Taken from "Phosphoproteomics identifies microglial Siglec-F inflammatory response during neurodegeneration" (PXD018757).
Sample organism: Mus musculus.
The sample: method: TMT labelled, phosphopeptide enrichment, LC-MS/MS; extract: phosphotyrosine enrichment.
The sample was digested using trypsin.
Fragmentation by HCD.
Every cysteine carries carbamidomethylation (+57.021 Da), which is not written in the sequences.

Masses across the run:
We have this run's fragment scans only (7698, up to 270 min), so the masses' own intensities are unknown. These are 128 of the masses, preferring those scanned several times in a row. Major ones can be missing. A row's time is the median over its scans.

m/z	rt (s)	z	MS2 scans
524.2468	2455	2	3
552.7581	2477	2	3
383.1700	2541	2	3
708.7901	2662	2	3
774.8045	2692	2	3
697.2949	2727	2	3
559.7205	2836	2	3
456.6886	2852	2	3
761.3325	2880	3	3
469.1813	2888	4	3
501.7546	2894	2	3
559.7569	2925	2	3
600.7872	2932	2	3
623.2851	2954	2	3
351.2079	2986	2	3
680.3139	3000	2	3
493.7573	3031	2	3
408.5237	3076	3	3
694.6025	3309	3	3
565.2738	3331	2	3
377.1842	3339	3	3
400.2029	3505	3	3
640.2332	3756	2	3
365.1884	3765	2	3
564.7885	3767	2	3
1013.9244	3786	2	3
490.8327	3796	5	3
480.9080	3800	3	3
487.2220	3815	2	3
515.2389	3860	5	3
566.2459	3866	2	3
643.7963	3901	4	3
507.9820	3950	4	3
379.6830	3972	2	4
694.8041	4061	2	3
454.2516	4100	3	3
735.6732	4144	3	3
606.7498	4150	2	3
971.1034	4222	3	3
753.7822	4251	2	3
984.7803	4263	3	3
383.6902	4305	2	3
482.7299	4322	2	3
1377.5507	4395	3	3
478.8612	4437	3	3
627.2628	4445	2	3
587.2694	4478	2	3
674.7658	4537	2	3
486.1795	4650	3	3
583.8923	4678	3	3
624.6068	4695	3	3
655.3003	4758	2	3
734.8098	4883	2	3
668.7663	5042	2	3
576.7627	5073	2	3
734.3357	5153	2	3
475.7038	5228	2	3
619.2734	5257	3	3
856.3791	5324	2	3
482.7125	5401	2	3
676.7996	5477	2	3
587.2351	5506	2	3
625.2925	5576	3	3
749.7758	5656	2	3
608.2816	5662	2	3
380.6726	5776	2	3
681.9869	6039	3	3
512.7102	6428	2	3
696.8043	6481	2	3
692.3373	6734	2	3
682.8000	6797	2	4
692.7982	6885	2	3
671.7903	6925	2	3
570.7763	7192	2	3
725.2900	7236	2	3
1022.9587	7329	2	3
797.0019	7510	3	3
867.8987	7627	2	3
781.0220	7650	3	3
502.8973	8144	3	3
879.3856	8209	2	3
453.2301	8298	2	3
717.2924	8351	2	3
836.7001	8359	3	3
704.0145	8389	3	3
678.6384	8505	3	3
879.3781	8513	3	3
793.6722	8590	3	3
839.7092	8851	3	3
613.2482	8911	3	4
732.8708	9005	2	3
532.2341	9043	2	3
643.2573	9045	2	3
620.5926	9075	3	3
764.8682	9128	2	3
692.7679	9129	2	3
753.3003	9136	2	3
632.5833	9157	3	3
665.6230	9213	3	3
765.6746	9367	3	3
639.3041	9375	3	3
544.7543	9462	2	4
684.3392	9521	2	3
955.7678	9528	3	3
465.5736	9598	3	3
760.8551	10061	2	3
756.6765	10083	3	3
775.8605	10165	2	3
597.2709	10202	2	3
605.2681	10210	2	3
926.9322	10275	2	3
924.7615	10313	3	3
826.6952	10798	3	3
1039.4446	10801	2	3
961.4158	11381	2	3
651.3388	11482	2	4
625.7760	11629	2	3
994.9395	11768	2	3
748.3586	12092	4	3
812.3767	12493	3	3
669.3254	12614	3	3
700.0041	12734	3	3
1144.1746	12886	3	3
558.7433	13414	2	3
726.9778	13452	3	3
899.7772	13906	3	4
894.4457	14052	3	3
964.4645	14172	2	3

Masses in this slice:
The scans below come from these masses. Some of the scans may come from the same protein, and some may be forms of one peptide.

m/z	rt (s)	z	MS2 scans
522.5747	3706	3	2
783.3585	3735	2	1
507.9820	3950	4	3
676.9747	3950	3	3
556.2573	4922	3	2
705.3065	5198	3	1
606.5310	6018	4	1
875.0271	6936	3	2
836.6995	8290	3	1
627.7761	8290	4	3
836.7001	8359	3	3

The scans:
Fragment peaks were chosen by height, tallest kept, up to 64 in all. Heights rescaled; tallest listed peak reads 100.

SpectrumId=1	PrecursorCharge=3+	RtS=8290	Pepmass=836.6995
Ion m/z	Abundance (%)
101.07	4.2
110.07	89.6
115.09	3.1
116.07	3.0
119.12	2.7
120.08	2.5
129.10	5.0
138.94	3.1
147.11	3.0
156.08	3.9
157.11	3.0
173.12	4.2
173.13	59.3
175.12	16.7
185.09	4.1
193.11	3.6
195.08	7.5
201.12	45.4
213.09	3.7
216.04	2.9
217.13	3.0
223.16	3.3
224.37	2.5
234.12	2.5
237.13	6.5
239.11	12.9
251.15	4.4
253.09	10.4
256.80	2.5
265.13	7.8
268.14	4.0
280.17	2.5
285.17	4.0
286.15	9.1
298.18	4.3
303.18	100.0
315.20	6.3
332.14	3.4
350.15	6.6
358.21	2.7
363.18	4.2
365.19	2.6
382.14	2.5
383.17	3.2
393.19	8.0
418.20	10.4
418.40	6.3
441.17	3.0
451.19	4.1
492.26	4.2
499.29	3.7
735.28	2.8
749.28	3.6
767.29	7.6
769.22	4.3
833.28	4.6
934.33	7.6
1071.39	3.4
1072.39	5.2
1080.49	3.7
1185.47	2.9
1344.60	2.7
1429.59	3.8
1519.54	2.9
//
Candidate sequences:
#1 SLLPDHTSDNPFLHTY(ph)GDDQR (confidence 0.85)
From: Glutamate receptor ionotropic, NMDA 2A (Grin2a, P35436)
Explained peaks: 101.07 (immonium Q) | 110.07 (immonium H) | 120.08 (immonium F) | 157.11 (y1-H2O) | 173.13 (a2) | 175.12 (y1) | 185.09 (internal PD-CO) | 201.12 (b2) | 213.09 (internal PD) | 216.04 (immonium Y(ph)) | 223.16 (internal LH-CO) | 239.11 (internal HT) | 251.15 (internal LH) | 253.09 (internal DH) | 285.17 (y2-H2O) | 286.15 (y2-NH3) | 303.18 (y2) | 350.15 (internal PDH) | 358.21 (internal PFL) | 418.20 (y3) | 441.17 (internal DHTS) | 451.19 (internal PDHT) | 833.28 (y6) | 934.33 (y7) | 1071.39 (y8) | 1080.49 (b10)

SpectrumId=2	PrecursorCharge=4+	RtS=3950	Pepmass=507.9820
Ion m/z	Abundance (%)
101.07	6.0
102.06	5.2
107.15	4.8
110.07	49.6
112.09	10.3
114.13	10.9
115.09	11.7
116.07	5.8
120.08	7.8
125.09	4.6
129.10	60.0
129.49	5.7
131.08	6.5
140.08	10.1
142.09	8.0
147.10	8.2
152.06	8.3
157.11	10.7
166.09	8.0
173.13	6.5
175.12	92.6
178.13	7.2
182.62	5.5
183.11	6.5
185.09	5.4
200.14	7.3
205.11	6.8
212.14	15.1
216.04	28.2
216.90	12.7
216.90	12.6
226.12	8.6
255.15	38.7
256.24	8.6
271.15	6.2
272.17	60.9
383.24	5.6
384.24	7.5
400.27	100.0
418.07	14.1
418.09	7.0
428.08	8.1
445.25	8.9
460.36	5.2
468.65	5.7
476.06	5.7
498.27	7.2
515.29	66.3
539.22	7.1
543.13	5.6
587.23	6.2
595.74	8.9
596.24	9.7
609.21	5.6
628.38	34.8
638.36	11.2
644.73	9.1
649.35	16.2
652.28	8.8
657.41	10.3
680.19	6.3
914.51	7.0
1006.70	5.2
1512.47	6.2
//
Candidate sequences:
#1 INRQHS(ph)Y(ph)DNILDKPR (confidence 0.99)
From: Glutamate receptor ionotropic, NMDA 2A (Grin2a, P35436)
Explained peaks: 101.07 (immonium Q) | 110.07 (immonium H) | 112.09 (immonium R-NH3) | 157.11 (y1-H2O) | 175.12 (y1) | 200.14 (a2) | 216.04 (immonium Y(ph)) | 255.15 (y2-NH3) | 271.15 (internal NR) | 272.17 (y2) | 383.24 (y3-NH3) | 384.24 (b3) | 400.27 (y3) | 498.27 (y4-NH3) | 515.29 (y4) | 595.74 (b9-H3PO4 2+) | 596.24 (b9-H3PO4 2+ isotope) | 628.38 (y5) | 644.73 (b9 2+) | 649.35 (b5) | 652.28 (b10-H3PO4 2+)

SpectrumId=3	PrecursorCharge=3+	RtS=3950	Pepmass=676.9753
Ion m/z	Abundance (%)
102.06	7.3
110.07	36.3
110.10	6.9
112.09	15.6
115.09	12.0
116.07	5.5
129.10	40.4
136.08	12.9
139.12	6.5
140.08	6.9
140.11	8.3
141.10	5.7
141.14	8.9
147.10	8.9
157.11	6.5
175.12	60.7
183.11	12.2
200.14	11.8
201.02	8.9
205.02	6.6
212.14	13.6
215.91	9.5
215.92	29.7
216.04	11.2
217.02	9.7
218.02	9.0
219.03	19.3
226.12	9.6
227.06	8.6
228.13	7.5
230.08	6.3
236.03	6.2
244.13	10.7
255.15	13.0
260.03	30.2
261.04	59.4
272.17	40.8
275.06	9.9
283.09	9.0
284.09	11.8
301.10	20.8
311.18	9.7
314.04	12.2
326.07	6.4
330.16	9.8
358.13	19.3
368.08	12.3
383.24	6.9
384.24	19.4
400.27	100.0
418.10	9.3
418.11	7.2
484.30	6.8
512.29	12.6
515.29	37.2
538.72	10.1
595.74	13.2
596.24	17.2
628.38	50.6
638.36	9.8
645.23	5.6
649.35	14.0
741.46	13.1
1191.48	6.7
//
Same neutral mass as scan 2, in a different charge state and at about the same time. The peaks in common include that scan's b3, b5, y1, y2, y3, y4 and y5.
Candidate sequences:
#1 INRQHS(ph)Y(ph)DNILDKPR (confidence 0.99)
From: Glutamate receptor ionotropic, NMDA 2A (Grin2a, P35436)
Explained peaks: 110.07 (immonium H) | 112.09 (immonium R-NH3) | 136.08 (immonium Y) | 157.11 (y1-H2O) | 175.12 (y1) | 200.14 (a2) | 216.04 (immonium Y(ph)) | 228.13 (b2) | 230.08 (internal DN) | 244.13 (internal DK) | 255.15 (y2-NH3) | 272.17 (y2) | 383.24 (y3-NH3) | 384.24 (b3) | 400.27 (y3) | 484.30 (a4) | 512.29 (b4) | 515.29 (y4) | 538.72 (b8-H3PO4 2+) | 595.74 (b9-H3PO4 2+) | 596.24 (b9-H3PO4 2+ isotope) | 628.38 (y5) | 649.35 (b5) | 741.46 (y6)

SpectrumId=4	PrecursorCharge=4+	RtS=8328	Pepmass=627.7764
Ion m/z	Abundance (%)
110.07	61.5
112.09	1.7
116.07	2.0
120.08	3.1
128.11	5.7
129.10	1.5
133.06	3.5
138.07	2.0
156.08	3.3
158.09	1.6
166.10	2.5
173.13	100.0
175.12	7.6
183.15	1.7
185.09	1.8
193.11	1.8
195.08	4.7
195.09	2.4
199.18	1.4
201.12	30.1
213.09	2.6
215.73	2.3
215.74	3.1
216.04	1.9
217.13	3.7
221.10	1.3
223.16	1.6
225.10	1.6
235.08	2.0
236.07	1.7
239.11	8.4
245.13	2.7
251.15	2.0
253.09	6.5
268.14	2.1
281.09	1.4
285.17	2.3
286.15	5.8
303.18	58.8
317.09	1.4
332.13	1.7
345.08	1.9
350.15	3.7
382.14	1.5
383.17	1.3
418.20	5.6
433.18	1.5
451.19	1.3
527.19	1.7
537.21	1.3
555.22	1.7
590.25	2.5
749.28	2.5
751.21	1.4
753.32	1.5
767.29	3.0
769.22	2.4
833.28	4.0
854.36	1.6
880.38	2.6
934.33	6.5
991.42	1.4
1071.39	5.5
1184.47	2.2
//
Same neutral mass as scan 1, in a different charge state. Shared peaks include scan 1's b2, y1, y2, y3, y6, y7 and y8.
Candidate sequences:
#1 SLLPDHTSDNPFLHTY(ph)GDDQR (confidence 0.85)
From: Glutamate receptor ionotropic, NMDA 2A (Grin2a, P35436)
Explained peaks: 110.07 (immonium H) | 112.09 (immonium R-NH3) | 120.08 (immonium F) | 158.09 (y1-NH3) | 173.13 (a2) | 175.12 (y1) | 185.09 (internal PD-CO) | 201.12 (b2) | 213.09 (internal PD) | 216.04 (immonium Y(ph)) | 217.13 (internal PF-CO) | 221.10 (internal HT-H2O) | 223.16 (internal LH-CO) | 225.10 (internal DH-CO) | 239.11 (internal HT) | 245.13 (internal PF) | 251.15 (internal LH) | 253.09 (internal DH) | 285.17 (y2-H2O) | 286.15 (y2-NH3) | 303.18 (y2) | 317.09 (internal TY(ph)-CO) | 345.08 (internal TY(ph)) | 350.15 (internal PDH) | 418.20 (y3) | 451.19 (internal PDHT) | 527.19 (y8-H2O 2+) | 590.25 (y5) | 833.28 (y6) | 934.33 (y7) | 1071.39 (y8) | 1184.47 (y9)

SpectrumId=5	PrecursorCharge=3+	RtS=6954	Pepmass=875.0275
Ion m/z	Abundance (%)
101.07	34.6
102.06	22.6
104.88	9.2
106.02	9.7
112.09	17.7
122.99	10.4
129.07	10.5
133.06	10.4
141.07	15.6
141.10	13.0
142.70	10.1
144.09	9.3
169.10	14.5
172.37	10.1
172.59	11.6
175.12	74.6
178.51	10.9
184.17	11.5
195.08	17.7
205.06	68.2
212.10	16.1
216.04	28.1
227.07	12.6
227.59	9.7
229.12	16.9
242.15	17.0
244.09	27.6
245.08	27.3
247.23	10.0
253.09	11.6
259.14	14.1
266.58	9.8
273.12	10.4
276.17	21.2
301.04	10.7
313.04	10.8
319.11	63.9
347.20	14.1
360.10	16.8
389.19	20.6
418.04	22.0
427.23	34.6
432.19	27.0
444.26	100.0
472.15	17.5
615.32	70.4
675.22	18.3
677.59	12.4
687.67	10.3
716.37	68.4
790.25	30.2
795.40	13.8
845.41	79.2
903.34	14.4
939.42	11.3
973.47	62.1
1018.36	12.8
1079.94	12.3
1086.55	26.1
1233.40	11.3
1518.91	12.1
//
Candidate sequences:
#1 M(ox)GNLY(ph)DIDEDQM(ox)LQETGNPATR (confidence 0.99)
From: Glutamate receptor ionotropic, NMDA 2A (Grin2a, P35436)
Explained peaks: 101.07 (immonium Q) | 102.06 (immonium E) | 112.09 (immonium R-NH3) | 141.07 (b2-CH4SO) | 141.10 (internal PA-CO) | 169.10 (internal PA) | 175.12 (y1) | 205.06 (b2) | 212.10 (internal NP) | 216.04 (immonium Y(ph)) | 227.07 (internal DE-H2O) | 229.12 (internal DI) | 242.15 (internal LQ) | 244.09 (internal DQ) | 245.08 (internal DE) | 259.14 (y2-NH3) | 273.12 (internal TGN) | 276.17 (y2) | 319.11 (b3) | 347.20 (y3) | 360.10 (internal DED) | 389.19 (internal QM(ox)L) | 427.23 (y4-NH3) | 432.19 (b4) | 444.26 (y4) | 472.15 (internal LY(ph)D) | 615.32 (y6) | 675.22 (b5) | 716.37 (y7) | 790.25 (b6) | 845.41 (y8) | 903.34 (b7) | 973.47 (y9) | 1018.36 (b8) | 1086.55 (y10)

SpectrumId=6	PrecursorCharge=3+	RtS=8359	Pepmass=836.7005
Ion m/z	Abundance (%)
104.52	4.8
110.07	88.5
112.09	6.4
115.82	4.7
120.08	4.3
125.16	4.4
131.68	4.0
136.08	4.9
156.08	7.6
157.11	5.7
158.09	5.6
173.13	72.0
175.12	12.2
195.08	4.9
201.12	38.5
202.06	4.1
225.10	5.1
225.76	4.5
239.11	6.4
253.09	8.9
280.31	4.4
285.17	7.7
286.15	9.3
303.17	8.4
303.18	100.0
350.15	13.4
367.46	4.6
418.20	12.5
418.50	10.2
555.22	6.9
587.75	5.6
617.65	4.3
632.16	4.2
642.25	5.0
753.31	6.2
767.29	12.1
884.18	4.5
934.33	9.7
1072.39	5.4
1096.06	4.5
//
Same precursor as scan 1. A modification may sit on another residue here, which would move the fragments between the two sites. The peaks in common include scan 1's b2, y1, y2, y3 and y7.
Candidate sequences:
#1 SLLPDHTSDNPFLHT(ph)YGDDQR (confidence 0.75)
#2 SLLPDHTSDNPFLHTY(ph)GDDQR (confidence 0.15)
From: Glutamate receptor ionotropic, NMDA 2A (Grin2a, P35436)
Explained peaks for the first candidate: 110.07 (immonium H) | 112.09 (immonium R-NH3) | 120.08 (immonium F) | 136.08 (immonium Y) | 157.11 (y1-H2O) | 158.09 (y1-NH3) | 173.13 (a2) | 175.12 (y1) | 201.12 (b2) | 225.10 (internal DH-CO) | 239.11 (internal HT) | 253.09 (internal DH) | 285.17 (y2-H2O) | 286.15 (y2-NH3) | 303.18 (y2) | 350.15 (internal PDH) | 418.20 (y3) | 753.31 (y6) | 934.33 (y7)

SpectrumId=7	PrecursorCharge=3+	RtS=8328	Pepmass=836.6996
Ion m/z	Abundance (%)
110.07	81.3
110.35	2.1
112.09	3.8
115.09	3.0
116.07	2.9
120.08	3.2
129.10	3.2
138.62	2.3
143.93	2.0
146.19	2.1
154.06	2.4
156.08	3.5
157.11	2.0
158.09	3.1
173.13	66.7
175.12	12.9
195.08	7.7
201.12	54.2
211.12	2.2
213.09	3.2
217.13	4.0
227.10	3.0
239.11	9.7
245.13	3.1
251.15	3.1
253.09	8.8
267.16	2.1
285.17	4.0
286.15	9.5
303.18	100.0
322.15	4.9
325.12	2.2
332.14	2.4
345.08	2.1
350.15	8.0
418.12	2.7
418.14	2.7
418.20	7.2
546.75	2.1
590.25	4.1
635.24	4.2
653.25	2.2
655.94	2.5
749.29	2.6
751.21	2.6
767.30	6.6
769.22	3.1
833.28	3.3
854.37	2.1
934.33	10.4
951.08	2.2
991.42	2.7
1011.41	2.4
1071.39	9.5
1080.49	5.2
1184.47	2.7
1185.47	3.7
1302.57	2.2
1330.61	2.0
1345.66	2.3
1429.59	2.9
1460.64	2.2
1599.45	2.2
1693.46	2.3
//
The same precursor as scan 1. The peaks in common include scan 1's b2, b10, y1, y2, y3, y6, y7 and y8.
Candidate sequences:
#1 SLLPDHTSDNPFLHTY(ph)GDDQR (confidence 0.95)
From: Glutamate receptor ionotropic, NMDA 2A (Grin2a, P35436)
Explained peaks: 110.07 (immonium H) | 112.09 (immonium R-NH3) | 120.08 (immonium F) | 157.11 (y1-H2O) | 158.09 (y1-NH3) | 173.13 (a2) | 175.12 (y1) | 201.12 (b2) | 211.12 (internal HT-CO) | 213.09 (internal PD) | 217.13 (internal PF-CO) | 239.11 (internal HT) | 245.13 (internal PF) | 251.15 (internal LH) | 253.09 (internal DH) | 285.17 (y2-H2O) | 286.15 (y2-NH3) | 303.18 (y2) | 345.08 (internal TY(ph)) | 350.15 (internal PDH) | 418.20 (y3) | 590.25 (y5) | 653.25 (internal PDHTSD) | 833.28 (y6) | 934.33 (y7) | 1071.39 (y8) | 1080.49 (b10) | 1184.47 (y9) | 1185.47 (y9 isotope)

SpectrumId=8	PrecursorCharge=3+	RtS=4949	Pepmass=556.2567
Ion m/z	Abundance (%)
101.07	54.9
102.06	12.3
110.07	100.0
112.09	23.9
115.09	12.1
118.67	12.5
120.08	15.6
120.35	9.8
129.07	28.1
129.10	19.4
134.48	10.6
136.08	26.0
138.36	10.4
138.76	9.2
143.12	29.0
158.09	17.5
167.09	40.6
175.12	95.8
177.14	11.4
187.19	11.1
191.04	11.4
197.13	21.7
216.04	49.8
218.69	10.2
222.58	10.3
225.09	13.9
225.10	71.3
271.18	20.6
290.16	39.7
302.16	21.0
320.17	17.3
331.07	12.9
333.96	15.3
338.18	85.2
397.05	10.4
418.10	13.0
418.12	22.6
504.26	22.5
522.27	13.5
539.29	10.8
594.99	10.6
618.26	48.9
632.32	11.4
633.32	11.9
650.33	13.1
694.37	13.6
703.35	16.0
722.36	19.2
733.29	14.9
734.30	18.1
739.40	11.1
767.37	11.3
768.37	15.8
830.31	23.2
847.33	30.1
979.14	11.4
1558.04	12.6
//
Candidate sequences:
#1 HSLPSQAVNDSY(ph)LR (confidence 0.99)
From: Glutamate receptor ionotropic, NMDA 2A (Grin2a, P35436)
Explained peaks: 101.07 (immonium Q) | 110.07 (immonium H) | 112.09 (immonium R-NH3) | 136.08 (immonium Y) | 158.09 (y1-NH3) | 175.12 (y1) | 216.04 (immonium Y(ph)) | 225.10 (b2) | 271.18 (y2-NH3) | 320.17 (b3-H2O) | 331.07 (internal SY(ph)) | 338.18 (b3) | 504.26 (b5-H2O) | 522.27 (b5) | 618.26 (y4) | 632.32 (b6-H2O) | 650.33 (b6) | 703.35 (b7-H2O) | 733.29 (y5) | 830.31 (y6-NH3) | 847.33 (y6)

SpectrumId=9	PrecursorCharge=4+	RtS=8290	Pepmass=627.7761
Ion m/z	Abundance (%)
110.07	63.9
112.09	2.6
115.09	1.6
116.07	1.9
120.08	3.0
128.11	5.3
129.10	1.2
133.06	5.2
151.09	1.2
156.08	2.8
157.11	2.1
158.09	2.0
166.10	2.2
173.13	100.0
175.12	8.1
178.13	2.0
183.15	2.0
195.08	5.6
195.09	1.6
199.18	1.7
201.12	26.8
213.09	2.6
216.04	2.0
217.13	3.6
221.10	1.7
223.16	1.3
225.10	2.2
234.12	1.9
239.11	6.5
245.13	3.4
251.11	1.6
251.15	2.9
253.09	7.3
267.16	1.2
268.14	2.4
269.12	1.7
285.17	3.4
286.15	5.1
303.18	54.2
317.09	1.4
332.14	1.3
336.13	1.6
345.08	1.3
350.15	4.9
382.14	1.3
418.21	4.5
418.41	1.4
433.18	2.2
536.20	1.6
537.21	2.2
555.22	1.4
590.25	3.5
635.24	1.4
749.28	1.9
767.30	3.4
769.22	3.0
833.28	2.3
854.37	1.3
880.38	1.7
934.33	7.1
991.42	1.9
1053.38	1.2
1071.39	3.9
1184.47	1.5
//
Same precursor as scan 4. The peaks in common include that scan's y1, y2, y3, y5, y6, y7, y8 and y9.
Candidate sequences:
#1 SLLPDHTSDNPFLHTY(ph)GDDQR (confidence 0.90)
From: Glutamate receptor ionotropic, NMDA 2A (Grin2a, P35436)
Explained peaks: 110.07 (immonium H) | 112.09 (immonium R-NH3) | 120.08 (immonium F) | 157.11 (y1-H2O) | 158.09 (y1-NH3) | 173.13 (a2) | 175.12 (y1) | 201.12 (b2) | 213.09 (internal PD) | 216.04 (immonium Y(ph)) | 217.13 (internal PF-CO) | 221.10 (internal HT-H2O) | 223.16 (internal LH-CO) | 225.10 (internal DH-CO) | 239.11 (internal HT) | 245.13 (internal PF) | 251.15 (internal LH) | 253.09 (internal DH) | 285.17 (y2-H2O) | 286.15 (y2-NH3) | 303.18 (y2) | 317.09 (internal TY(ph)-CO) | 345.08 (internal TY(ph)) | 350.15 (internal PDH) | 418.21 (y3) | 536.20 (y8 2+) | 590.25 (y5) | 833.28 (y6) | 934.33 (y7) | 1053.38 (y8-H2O) | 1071.39 (y8) | 1184.47 (y9)

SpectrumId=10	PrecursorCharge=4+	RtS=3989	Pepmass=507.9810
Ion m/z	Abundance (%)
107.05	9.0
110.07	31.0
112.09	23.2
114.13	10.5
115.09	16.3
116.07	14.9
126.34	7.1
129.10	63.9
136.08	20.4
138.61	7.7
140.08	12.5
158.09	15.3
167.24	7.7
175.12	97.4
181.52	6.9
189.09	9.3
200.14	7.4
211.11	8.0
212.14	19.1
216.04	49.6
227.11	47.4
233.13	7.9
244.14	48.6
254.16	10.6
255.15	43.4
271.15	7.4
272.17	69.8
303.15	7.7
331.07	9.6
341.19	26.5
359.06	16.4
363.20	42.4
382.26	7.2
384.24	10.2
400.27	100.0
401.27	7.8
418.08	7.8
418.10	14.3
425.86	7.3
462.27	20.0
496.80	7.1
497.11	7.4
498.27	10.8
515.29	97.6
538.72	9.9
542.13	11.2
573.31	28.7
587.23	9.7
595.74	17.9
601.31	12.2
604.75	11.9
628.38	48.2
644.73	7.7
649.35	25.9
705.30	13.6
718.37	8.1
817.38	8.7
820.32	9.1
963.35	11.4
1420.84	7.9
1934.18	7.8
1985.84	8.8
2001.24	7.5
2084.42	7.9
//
The same precursor as scan 2. Recurring here: that scan's b3, b5, b9 2+, y1, y2, y3, y4 and y5.
Candidate sequences:
#1 INRQHS(ph)Y(ph)DNILDKPR (confidence 0.99)
From: Glutamate receptor ionotropic, NMDA 2A (Grin2a, P35436)
Explained peaks: 110.07 (immonium H) | 112.09 (immonium R-NH3) | 136.08 (immonium Y) | 158.09 (y1-NH3) | 175.12 (y1) | 200.14 (a2) | 211.11 (b2-NH3) | 216.04 (immonium Y(ph)) | 254.16 (y2-H2O) | 255.15 (y2-NH3) | 271.15 (internal NR) | 272.17 (y2) | 331.07 (internal Y(ph)D-CO) | 359.06 (internal Y(ph)D) | 382.26 (y3-H2O) | 384.24 (b3) | 400.27 (y3) | 498.27 (y4-NH3) | 515.29 (y4) | 538.72 (b8-H3PO4 2+) | 595.74 (b9-H3PO4 2+) | 628.38 (y5) | 644.73 (b9 2+) | 649.35 (b5) | 718.37 (b6-H3PO4)

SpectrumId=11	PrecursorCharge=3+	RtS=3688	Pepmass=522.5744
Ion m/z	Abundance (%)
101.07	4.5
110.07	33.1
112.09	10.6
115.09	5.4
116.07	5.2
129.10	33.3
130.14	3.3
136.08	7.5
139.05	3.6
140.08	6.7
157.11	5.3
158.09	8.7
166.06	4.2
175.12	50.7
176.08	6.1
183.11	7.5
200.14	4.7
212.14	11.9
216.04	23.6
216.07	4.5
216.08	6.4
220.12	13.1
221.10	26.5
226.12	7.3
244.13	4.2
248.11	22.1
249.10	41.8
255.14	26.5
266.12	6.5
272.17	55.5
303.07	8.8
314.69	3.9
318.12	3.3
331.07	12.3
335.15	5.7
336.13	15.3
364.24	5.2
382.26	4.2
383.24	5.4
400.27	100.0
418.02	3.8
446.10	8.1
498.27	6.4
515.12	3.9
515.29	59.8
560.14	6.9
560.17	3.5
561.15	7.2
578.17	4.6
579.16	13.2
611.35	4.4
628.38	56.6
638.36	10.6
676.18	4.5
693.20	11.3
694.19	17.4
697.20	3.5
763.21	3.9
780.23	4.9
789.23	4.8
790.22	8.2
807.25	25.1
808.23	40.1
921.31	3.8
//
Against scan 10, this peptide measures about 463.19 Da lighter. Shared peaks include that scan's y1, y2, y3, y4 and y5.
Candidate sequences:
#1 QHSY(ph)DNILDKPR (confidence 0.85)
#2 QHS(ph)YDNILDKPR (confidence 0.10)
From: Glutamate receptor ionotropic, NMDA 2A (Grin2a, P35436)
Explained peaks for the first candidate: 101.07 (a1) | 110.07 (immonium H) | 112.09 (immonium R-NH3) | 136.08 (immonium Y) | 157.11 (y1-H2O) | 158.09 (y1-NH3) | 175.12 (y1) | 216.04 (immonium Y(ph)) | 244.13 (internal DK) | 248.11 (b2-H2O) | 249.10 (b2-NH3) | 255.14 (y2-NH3) | 266.12 (b2) | 272.17 (y2) | 303.07 (internal SY(ph)-CO) | 314.69 (y5 2+) | 331.07 (internal SY(ph)) | 335.15 (b3-H2O) | 336.13 (b3-NH3) | 382.26 (y3-H2O) | 383.24 (y3-NH3) | 400.27 (y3) | 446.10 (internal SY(ph)D) | 498.27 (y4-NH3) | 515.29 (y4) | 560.14 (internal SY(ph)DN) | 578.17 (b4-H2O) | 579.16 (b4-NH3) | 611.35 (y5-NH3) | 628.38 (y5) | 693.20 (b5-H2O) | 694.19 (b5-NH3) | 807.25 (b6-H2O) | 808.23 (b6-NH3) | 921.31 (b7-NH3)

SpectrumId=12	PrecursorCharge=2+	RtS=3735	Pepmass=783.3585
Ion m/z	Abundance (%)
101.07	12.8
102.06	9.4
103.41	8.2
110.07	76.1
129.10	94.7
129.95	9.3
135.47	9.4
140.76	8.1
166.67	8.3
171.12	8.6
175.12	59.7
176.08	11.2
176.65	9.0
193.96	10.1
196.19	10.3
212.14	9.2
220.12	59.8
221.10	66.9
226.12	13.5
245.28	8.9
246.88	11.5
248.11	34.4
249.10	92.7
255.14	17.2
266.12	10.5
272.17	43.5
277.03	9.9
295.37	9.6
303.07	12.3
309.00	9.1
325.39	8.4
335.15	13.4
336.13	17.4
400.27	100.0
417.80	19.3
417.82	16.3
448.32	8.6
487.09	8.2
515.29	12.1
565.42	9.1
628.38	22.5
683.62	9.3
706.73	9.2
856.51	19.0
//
Same neutral mass as scan 11, at another charge. The peaks in common include that scan's b2, y1, y2, y3, y4 and y5.
Candidate sequences:
#1 QHSY(ph)DNILDKPR (confidence 0.80)
#2 QHS(ph)YDNILDKPR (confidence 0.20)
From: Glutamate receptor ionotropic, NMDA 2A (Grin2a, P35436)
Explained peaks for the first candidate: 101.07 (a1) | 110.07 (immonium H) | 175.12 (y1) | 248.11 (b2-H2O) | 249.10 (b2-NH3) | 255.14 (y2-NH3) | 266.12 (b2) | 272.17 (y2) | 335.15 (b3-H2O) | 336.13 (b3-NH3) | 400.27 (y3) | 515.29 (y4) | 628.38 (y5)

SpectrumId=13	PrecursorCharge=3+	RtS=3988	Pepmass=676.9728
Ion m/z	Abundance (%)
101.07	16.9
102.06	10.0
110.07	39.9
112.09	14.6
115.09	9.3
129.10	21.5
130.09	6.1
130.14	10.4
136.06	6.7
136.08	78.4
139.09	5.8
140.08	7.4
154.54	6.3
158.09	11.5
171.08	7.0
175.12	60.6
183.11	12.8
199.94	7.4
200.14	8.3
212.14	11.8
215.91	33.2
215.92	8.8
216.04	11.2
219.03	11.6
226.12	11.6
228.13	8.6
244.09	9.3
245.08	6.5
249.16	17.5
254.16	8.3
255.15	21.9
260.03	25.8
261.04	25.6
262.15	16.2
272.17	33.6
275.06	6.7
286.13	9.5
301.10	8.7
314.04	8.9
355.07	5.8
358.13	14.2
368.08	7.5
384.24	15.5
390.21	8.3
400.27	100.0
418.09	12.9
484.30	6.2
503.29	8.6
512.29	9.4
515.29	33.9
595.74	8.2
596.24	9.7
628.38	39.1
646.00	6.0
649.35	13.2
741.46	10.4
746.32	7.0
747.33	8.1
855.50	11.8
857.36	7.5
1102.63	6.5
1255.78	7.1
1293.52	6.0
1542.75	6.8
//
The same neutral mass as scan 10, in a different charge state and at about the same time. Shared peaks include scan 10's b3, b5, y1, y2, y3, y4 and y5.
Candidate sequences:
#1 INRQHS(ph)Y(ph)DNILDKPR (confidence 0.99)
From: Glutamate receptor ionotropic, NMDA 2A (Grin2a, P35436)
Explained peaks: 101.07 (immonium Q) | 110.07 (immonium H) | 112.09 (immonium R-NH3) | 136.08 (immonium Y) | 158.09 (y1-NH3) | 175.12 (y1) | 200.14 (a2) | 216.04 (immonium Y(ph)) | 228.13 (b2) | 254.16 (y2-H2O) | 255.15 (y2-NH3) | 272.17 (y2) | 384.24 (b3) | 400.27 (y3) | 484.30 (a4) | 512.29 (b4) | 515.29 (y4) | 595.74 (b9-H3PO4 2+) | 596.24 (b9-H3PO4 2+ isotope) | 628.38 (y5) | 649.35 (b5) | 741.46 (y6) | 855.50 (y7)

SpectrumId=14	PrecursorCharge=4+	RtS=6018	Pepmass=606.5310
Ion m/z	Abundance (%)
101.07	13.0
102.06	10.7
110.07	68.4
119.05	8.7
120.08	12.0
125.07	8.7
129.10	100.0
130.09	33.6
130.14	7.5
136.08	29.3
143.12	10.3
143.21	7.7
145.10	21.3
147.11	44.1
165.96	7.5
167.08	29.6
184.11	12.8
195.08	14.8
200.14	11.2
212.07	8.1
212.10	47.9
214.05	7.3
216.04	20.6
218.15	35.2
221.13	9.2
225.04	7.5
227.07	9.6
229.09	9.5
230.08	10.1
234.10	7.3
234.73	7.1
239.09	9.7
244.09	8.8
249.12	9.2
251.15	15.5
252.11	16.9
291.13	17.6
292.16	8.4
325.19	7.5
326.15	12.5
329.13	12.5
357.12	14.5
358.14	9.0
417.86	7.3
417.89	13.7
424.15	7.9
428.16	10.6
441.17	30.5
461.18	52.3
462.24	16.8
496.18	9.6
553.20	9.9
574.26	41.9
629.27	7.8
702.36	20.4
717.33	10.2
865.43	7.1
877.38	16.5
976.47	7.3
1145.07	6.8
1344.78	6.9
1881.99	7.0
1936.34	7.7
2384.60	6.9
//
Candidate sequences:
#1 NPLHNEDGLPNNDQYKLY(ph)AK (confidence 0.99)
From: Glutamate receptor ionotropic, NMDA 2A (Grin2a, P35436)
Explained peaks: 101.07 (immonium Q) | 102.06 (immonium E) | 110.07 (immonium H) | 129.10 (y1-H2O) | 130.09 (y1-NH3) | 136.08 (immonium Y) | 147.11 (y1) | 184.11 (a2) | 195.08 (b2-NH3) | 200.14 (y2-H2O) | 212.10 (b2) | 216.04 (immonium Y(ph)) | 218.15 (y2) | 229.09 (internal NN) | 230.08 (internal ND) | 244.09 (internal NE) | 251.15 (internal LH) | 252.11 (internal HN) | 292.16 (internal YK) | 325.19 (b3) | 326.15 (internal PNN) | 329.13 (internal LY(ph)-CO) | 357.12 (internal LY(ph)) | 358.14 (internal NDQ) | 428.16 (internal LY(ph)A) | 441.17 (internal PNND) | 461.18 (y3) | 462.24 (b4) | 496.18 (internal HNED) | 574.26 (y4) | 702.36 (y5) | 717.33 (y11 2+) | 865.43 (y6) | 877.38 (b8)

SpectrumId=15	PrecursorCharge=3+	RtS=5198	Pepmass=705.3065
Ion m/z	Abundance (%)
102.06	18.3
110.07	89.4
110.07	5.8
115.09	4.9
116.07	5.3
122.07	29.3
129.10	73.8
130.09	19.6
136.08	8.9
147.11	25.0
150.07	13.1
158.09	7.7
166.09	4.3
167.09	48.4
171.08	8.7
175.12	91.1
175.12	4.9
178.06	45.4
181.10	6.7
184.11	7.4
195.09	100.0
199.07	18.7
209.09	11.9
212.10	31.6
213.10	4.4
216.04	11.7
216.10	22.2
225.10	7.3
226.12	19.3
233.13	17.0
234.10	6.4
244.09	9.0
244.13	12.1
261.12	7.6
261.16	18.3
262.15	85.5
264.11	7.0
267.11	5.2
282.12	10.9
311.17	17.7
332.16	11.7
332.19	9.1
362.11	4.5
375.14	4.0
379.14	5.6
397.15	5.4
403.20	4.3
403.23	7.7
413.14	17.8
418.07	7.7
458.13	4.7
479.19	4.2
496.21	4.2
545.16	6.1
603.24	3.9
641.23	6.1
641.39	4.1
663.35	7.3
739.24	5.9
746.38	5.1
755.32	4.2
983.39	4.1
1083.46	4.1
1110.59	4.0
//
Candidate sequences:
#1 GHSDVY(ph)ISEHVM(ox)PYAANK (confidence 0.98)
From: Glutamate receptor ionotropic, NMDA 2A (Grin2a, P35436)
Explained peaks: 102.06 (immonium E) | 110.07 (immonium H) | 129.10 (y1-H2O) | 130.09 (y1-NH3) | 136.08 (immonium Y) | 147.11 (y1) | 167.09 (a2) | 195.09 (b2) | 216.04 (immonium Y(ph)) | 244.13 (y2-NH3) | 261.16 (y2) | 264.11 (b3-H2O) | 282.12 (b3) | 332.16 (internal PYA) | 332.19 (y3) | 379.14 (b4-H2O) | 397.15 (b4) | 403.20 (internal PYAA) | 403.23 (y4) | 458.13 (internal DVY(ph)) | 479.19 (internal M(ox)PYA) | 496.21 (b5) | 545.16 (internal SDVY(ph)) | 603.24 (b10 2+) | 663.35 (y6) | 739.24 (b6) | 746.38 (y7-CH4SO)

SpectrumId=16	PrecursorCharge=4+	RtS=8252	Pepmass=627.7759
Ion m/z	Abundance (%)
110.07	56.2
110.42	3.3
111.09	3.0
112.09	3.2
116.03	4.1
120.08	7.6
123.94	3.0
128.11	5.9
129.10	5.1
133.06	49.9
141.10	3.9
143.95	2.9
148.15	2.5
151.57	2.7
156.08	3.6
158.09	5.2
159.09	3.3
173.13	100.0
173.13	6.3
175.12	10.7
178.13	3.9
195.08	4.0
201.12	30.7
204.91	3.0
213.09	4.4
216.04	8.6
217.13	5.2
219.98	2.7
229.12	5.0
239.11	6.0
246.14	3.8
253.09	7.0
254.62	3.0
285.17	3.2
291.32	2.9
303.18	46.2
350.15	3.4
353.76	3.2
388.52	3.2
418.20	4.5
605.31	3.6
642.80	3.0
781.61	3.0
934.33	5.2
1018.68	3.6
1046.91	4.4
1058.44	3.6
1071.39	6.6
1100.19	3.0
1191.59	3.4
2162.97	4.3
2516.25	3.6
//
Same precursor as scan 9. Recurring here: that scan's b2, y1, y2, y3, y7 and y8.
Candidate sequences:
#1 SLLPDHTSDNPFLHTY(ph)GDDQR (confidence 0.85)
From: Glutamate receptor ionotropic, NMDA 2A (Grin2a, P35436)
Explained peaks: 110.07 (immonium H) | 112.09 (immonium R-NH3) | 120.08 (immonium F) | 158.09 (y1-NH3) | 173.13 (a2) | 175.12 (y1) | 201.12 (b2) | 213.09 (internal PD) | 216.04 (immonium Y(ph)) | 239.11 (internal HT) | 253.09 (internal DH) | 285.17 (y2-H2O) | 303.18 (y2) | 350.15 (internal PDH) | 418.20 (y3) | 934.33 (y7) | 1071.39 (y8)

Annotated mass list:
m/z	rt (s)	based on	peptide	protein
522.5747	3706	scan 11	QHSY(ph)DNILDKPR (site uncertain)	Grin2a
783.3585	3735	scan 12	QHSY(ph)DNILDKPR (site uncertain)	Grin2a
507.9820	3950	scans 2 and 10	INRQHS(ph)Y(ph)DNILDKPR	Grin2a
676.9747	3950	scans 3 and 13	INRQHS(ph)Y(ph)DNILDKPR	Grin2a
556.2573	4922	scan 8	HSLPSQAVNDSY(ph)LR	Grin2a
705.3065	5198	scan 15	GHSDVY(ph)ISEHVM(ox)PYAANK	Grin2a
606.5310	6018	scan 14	NPLHNEDGLPNNDQYKLY(ph)AK	Grin2a
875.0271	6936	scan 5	M(ox)GNLY(ph)DIDEDQM(ox)LQETGNPATR	Grin2a
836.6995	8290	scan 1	SLLPDHTSDNPFLHTY(ph)GDDQR	Grin2a
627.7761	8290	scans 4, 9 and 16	SLLPDHTSDNPFLHTY(ph)GDDQR	Grin2a
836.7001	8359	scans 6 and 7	SLLPDHTSDNPFLHTY(ph)GDDQR	Grin2a

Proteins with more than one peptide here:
- Scans 1, 2, 3, 4, 5, 6, 7, 8, 9, 10, 11, 12, 13, 14, 15 and 16: 7 peptides of Glutamate receptor ionotropic, NMDA 2A (Grin2a, P35436). These scans cover residues 1170-1189, 1242-1263, 1286-1300, 1356-1376, 1389-1402 and 1418-1435 of its 1464 residues.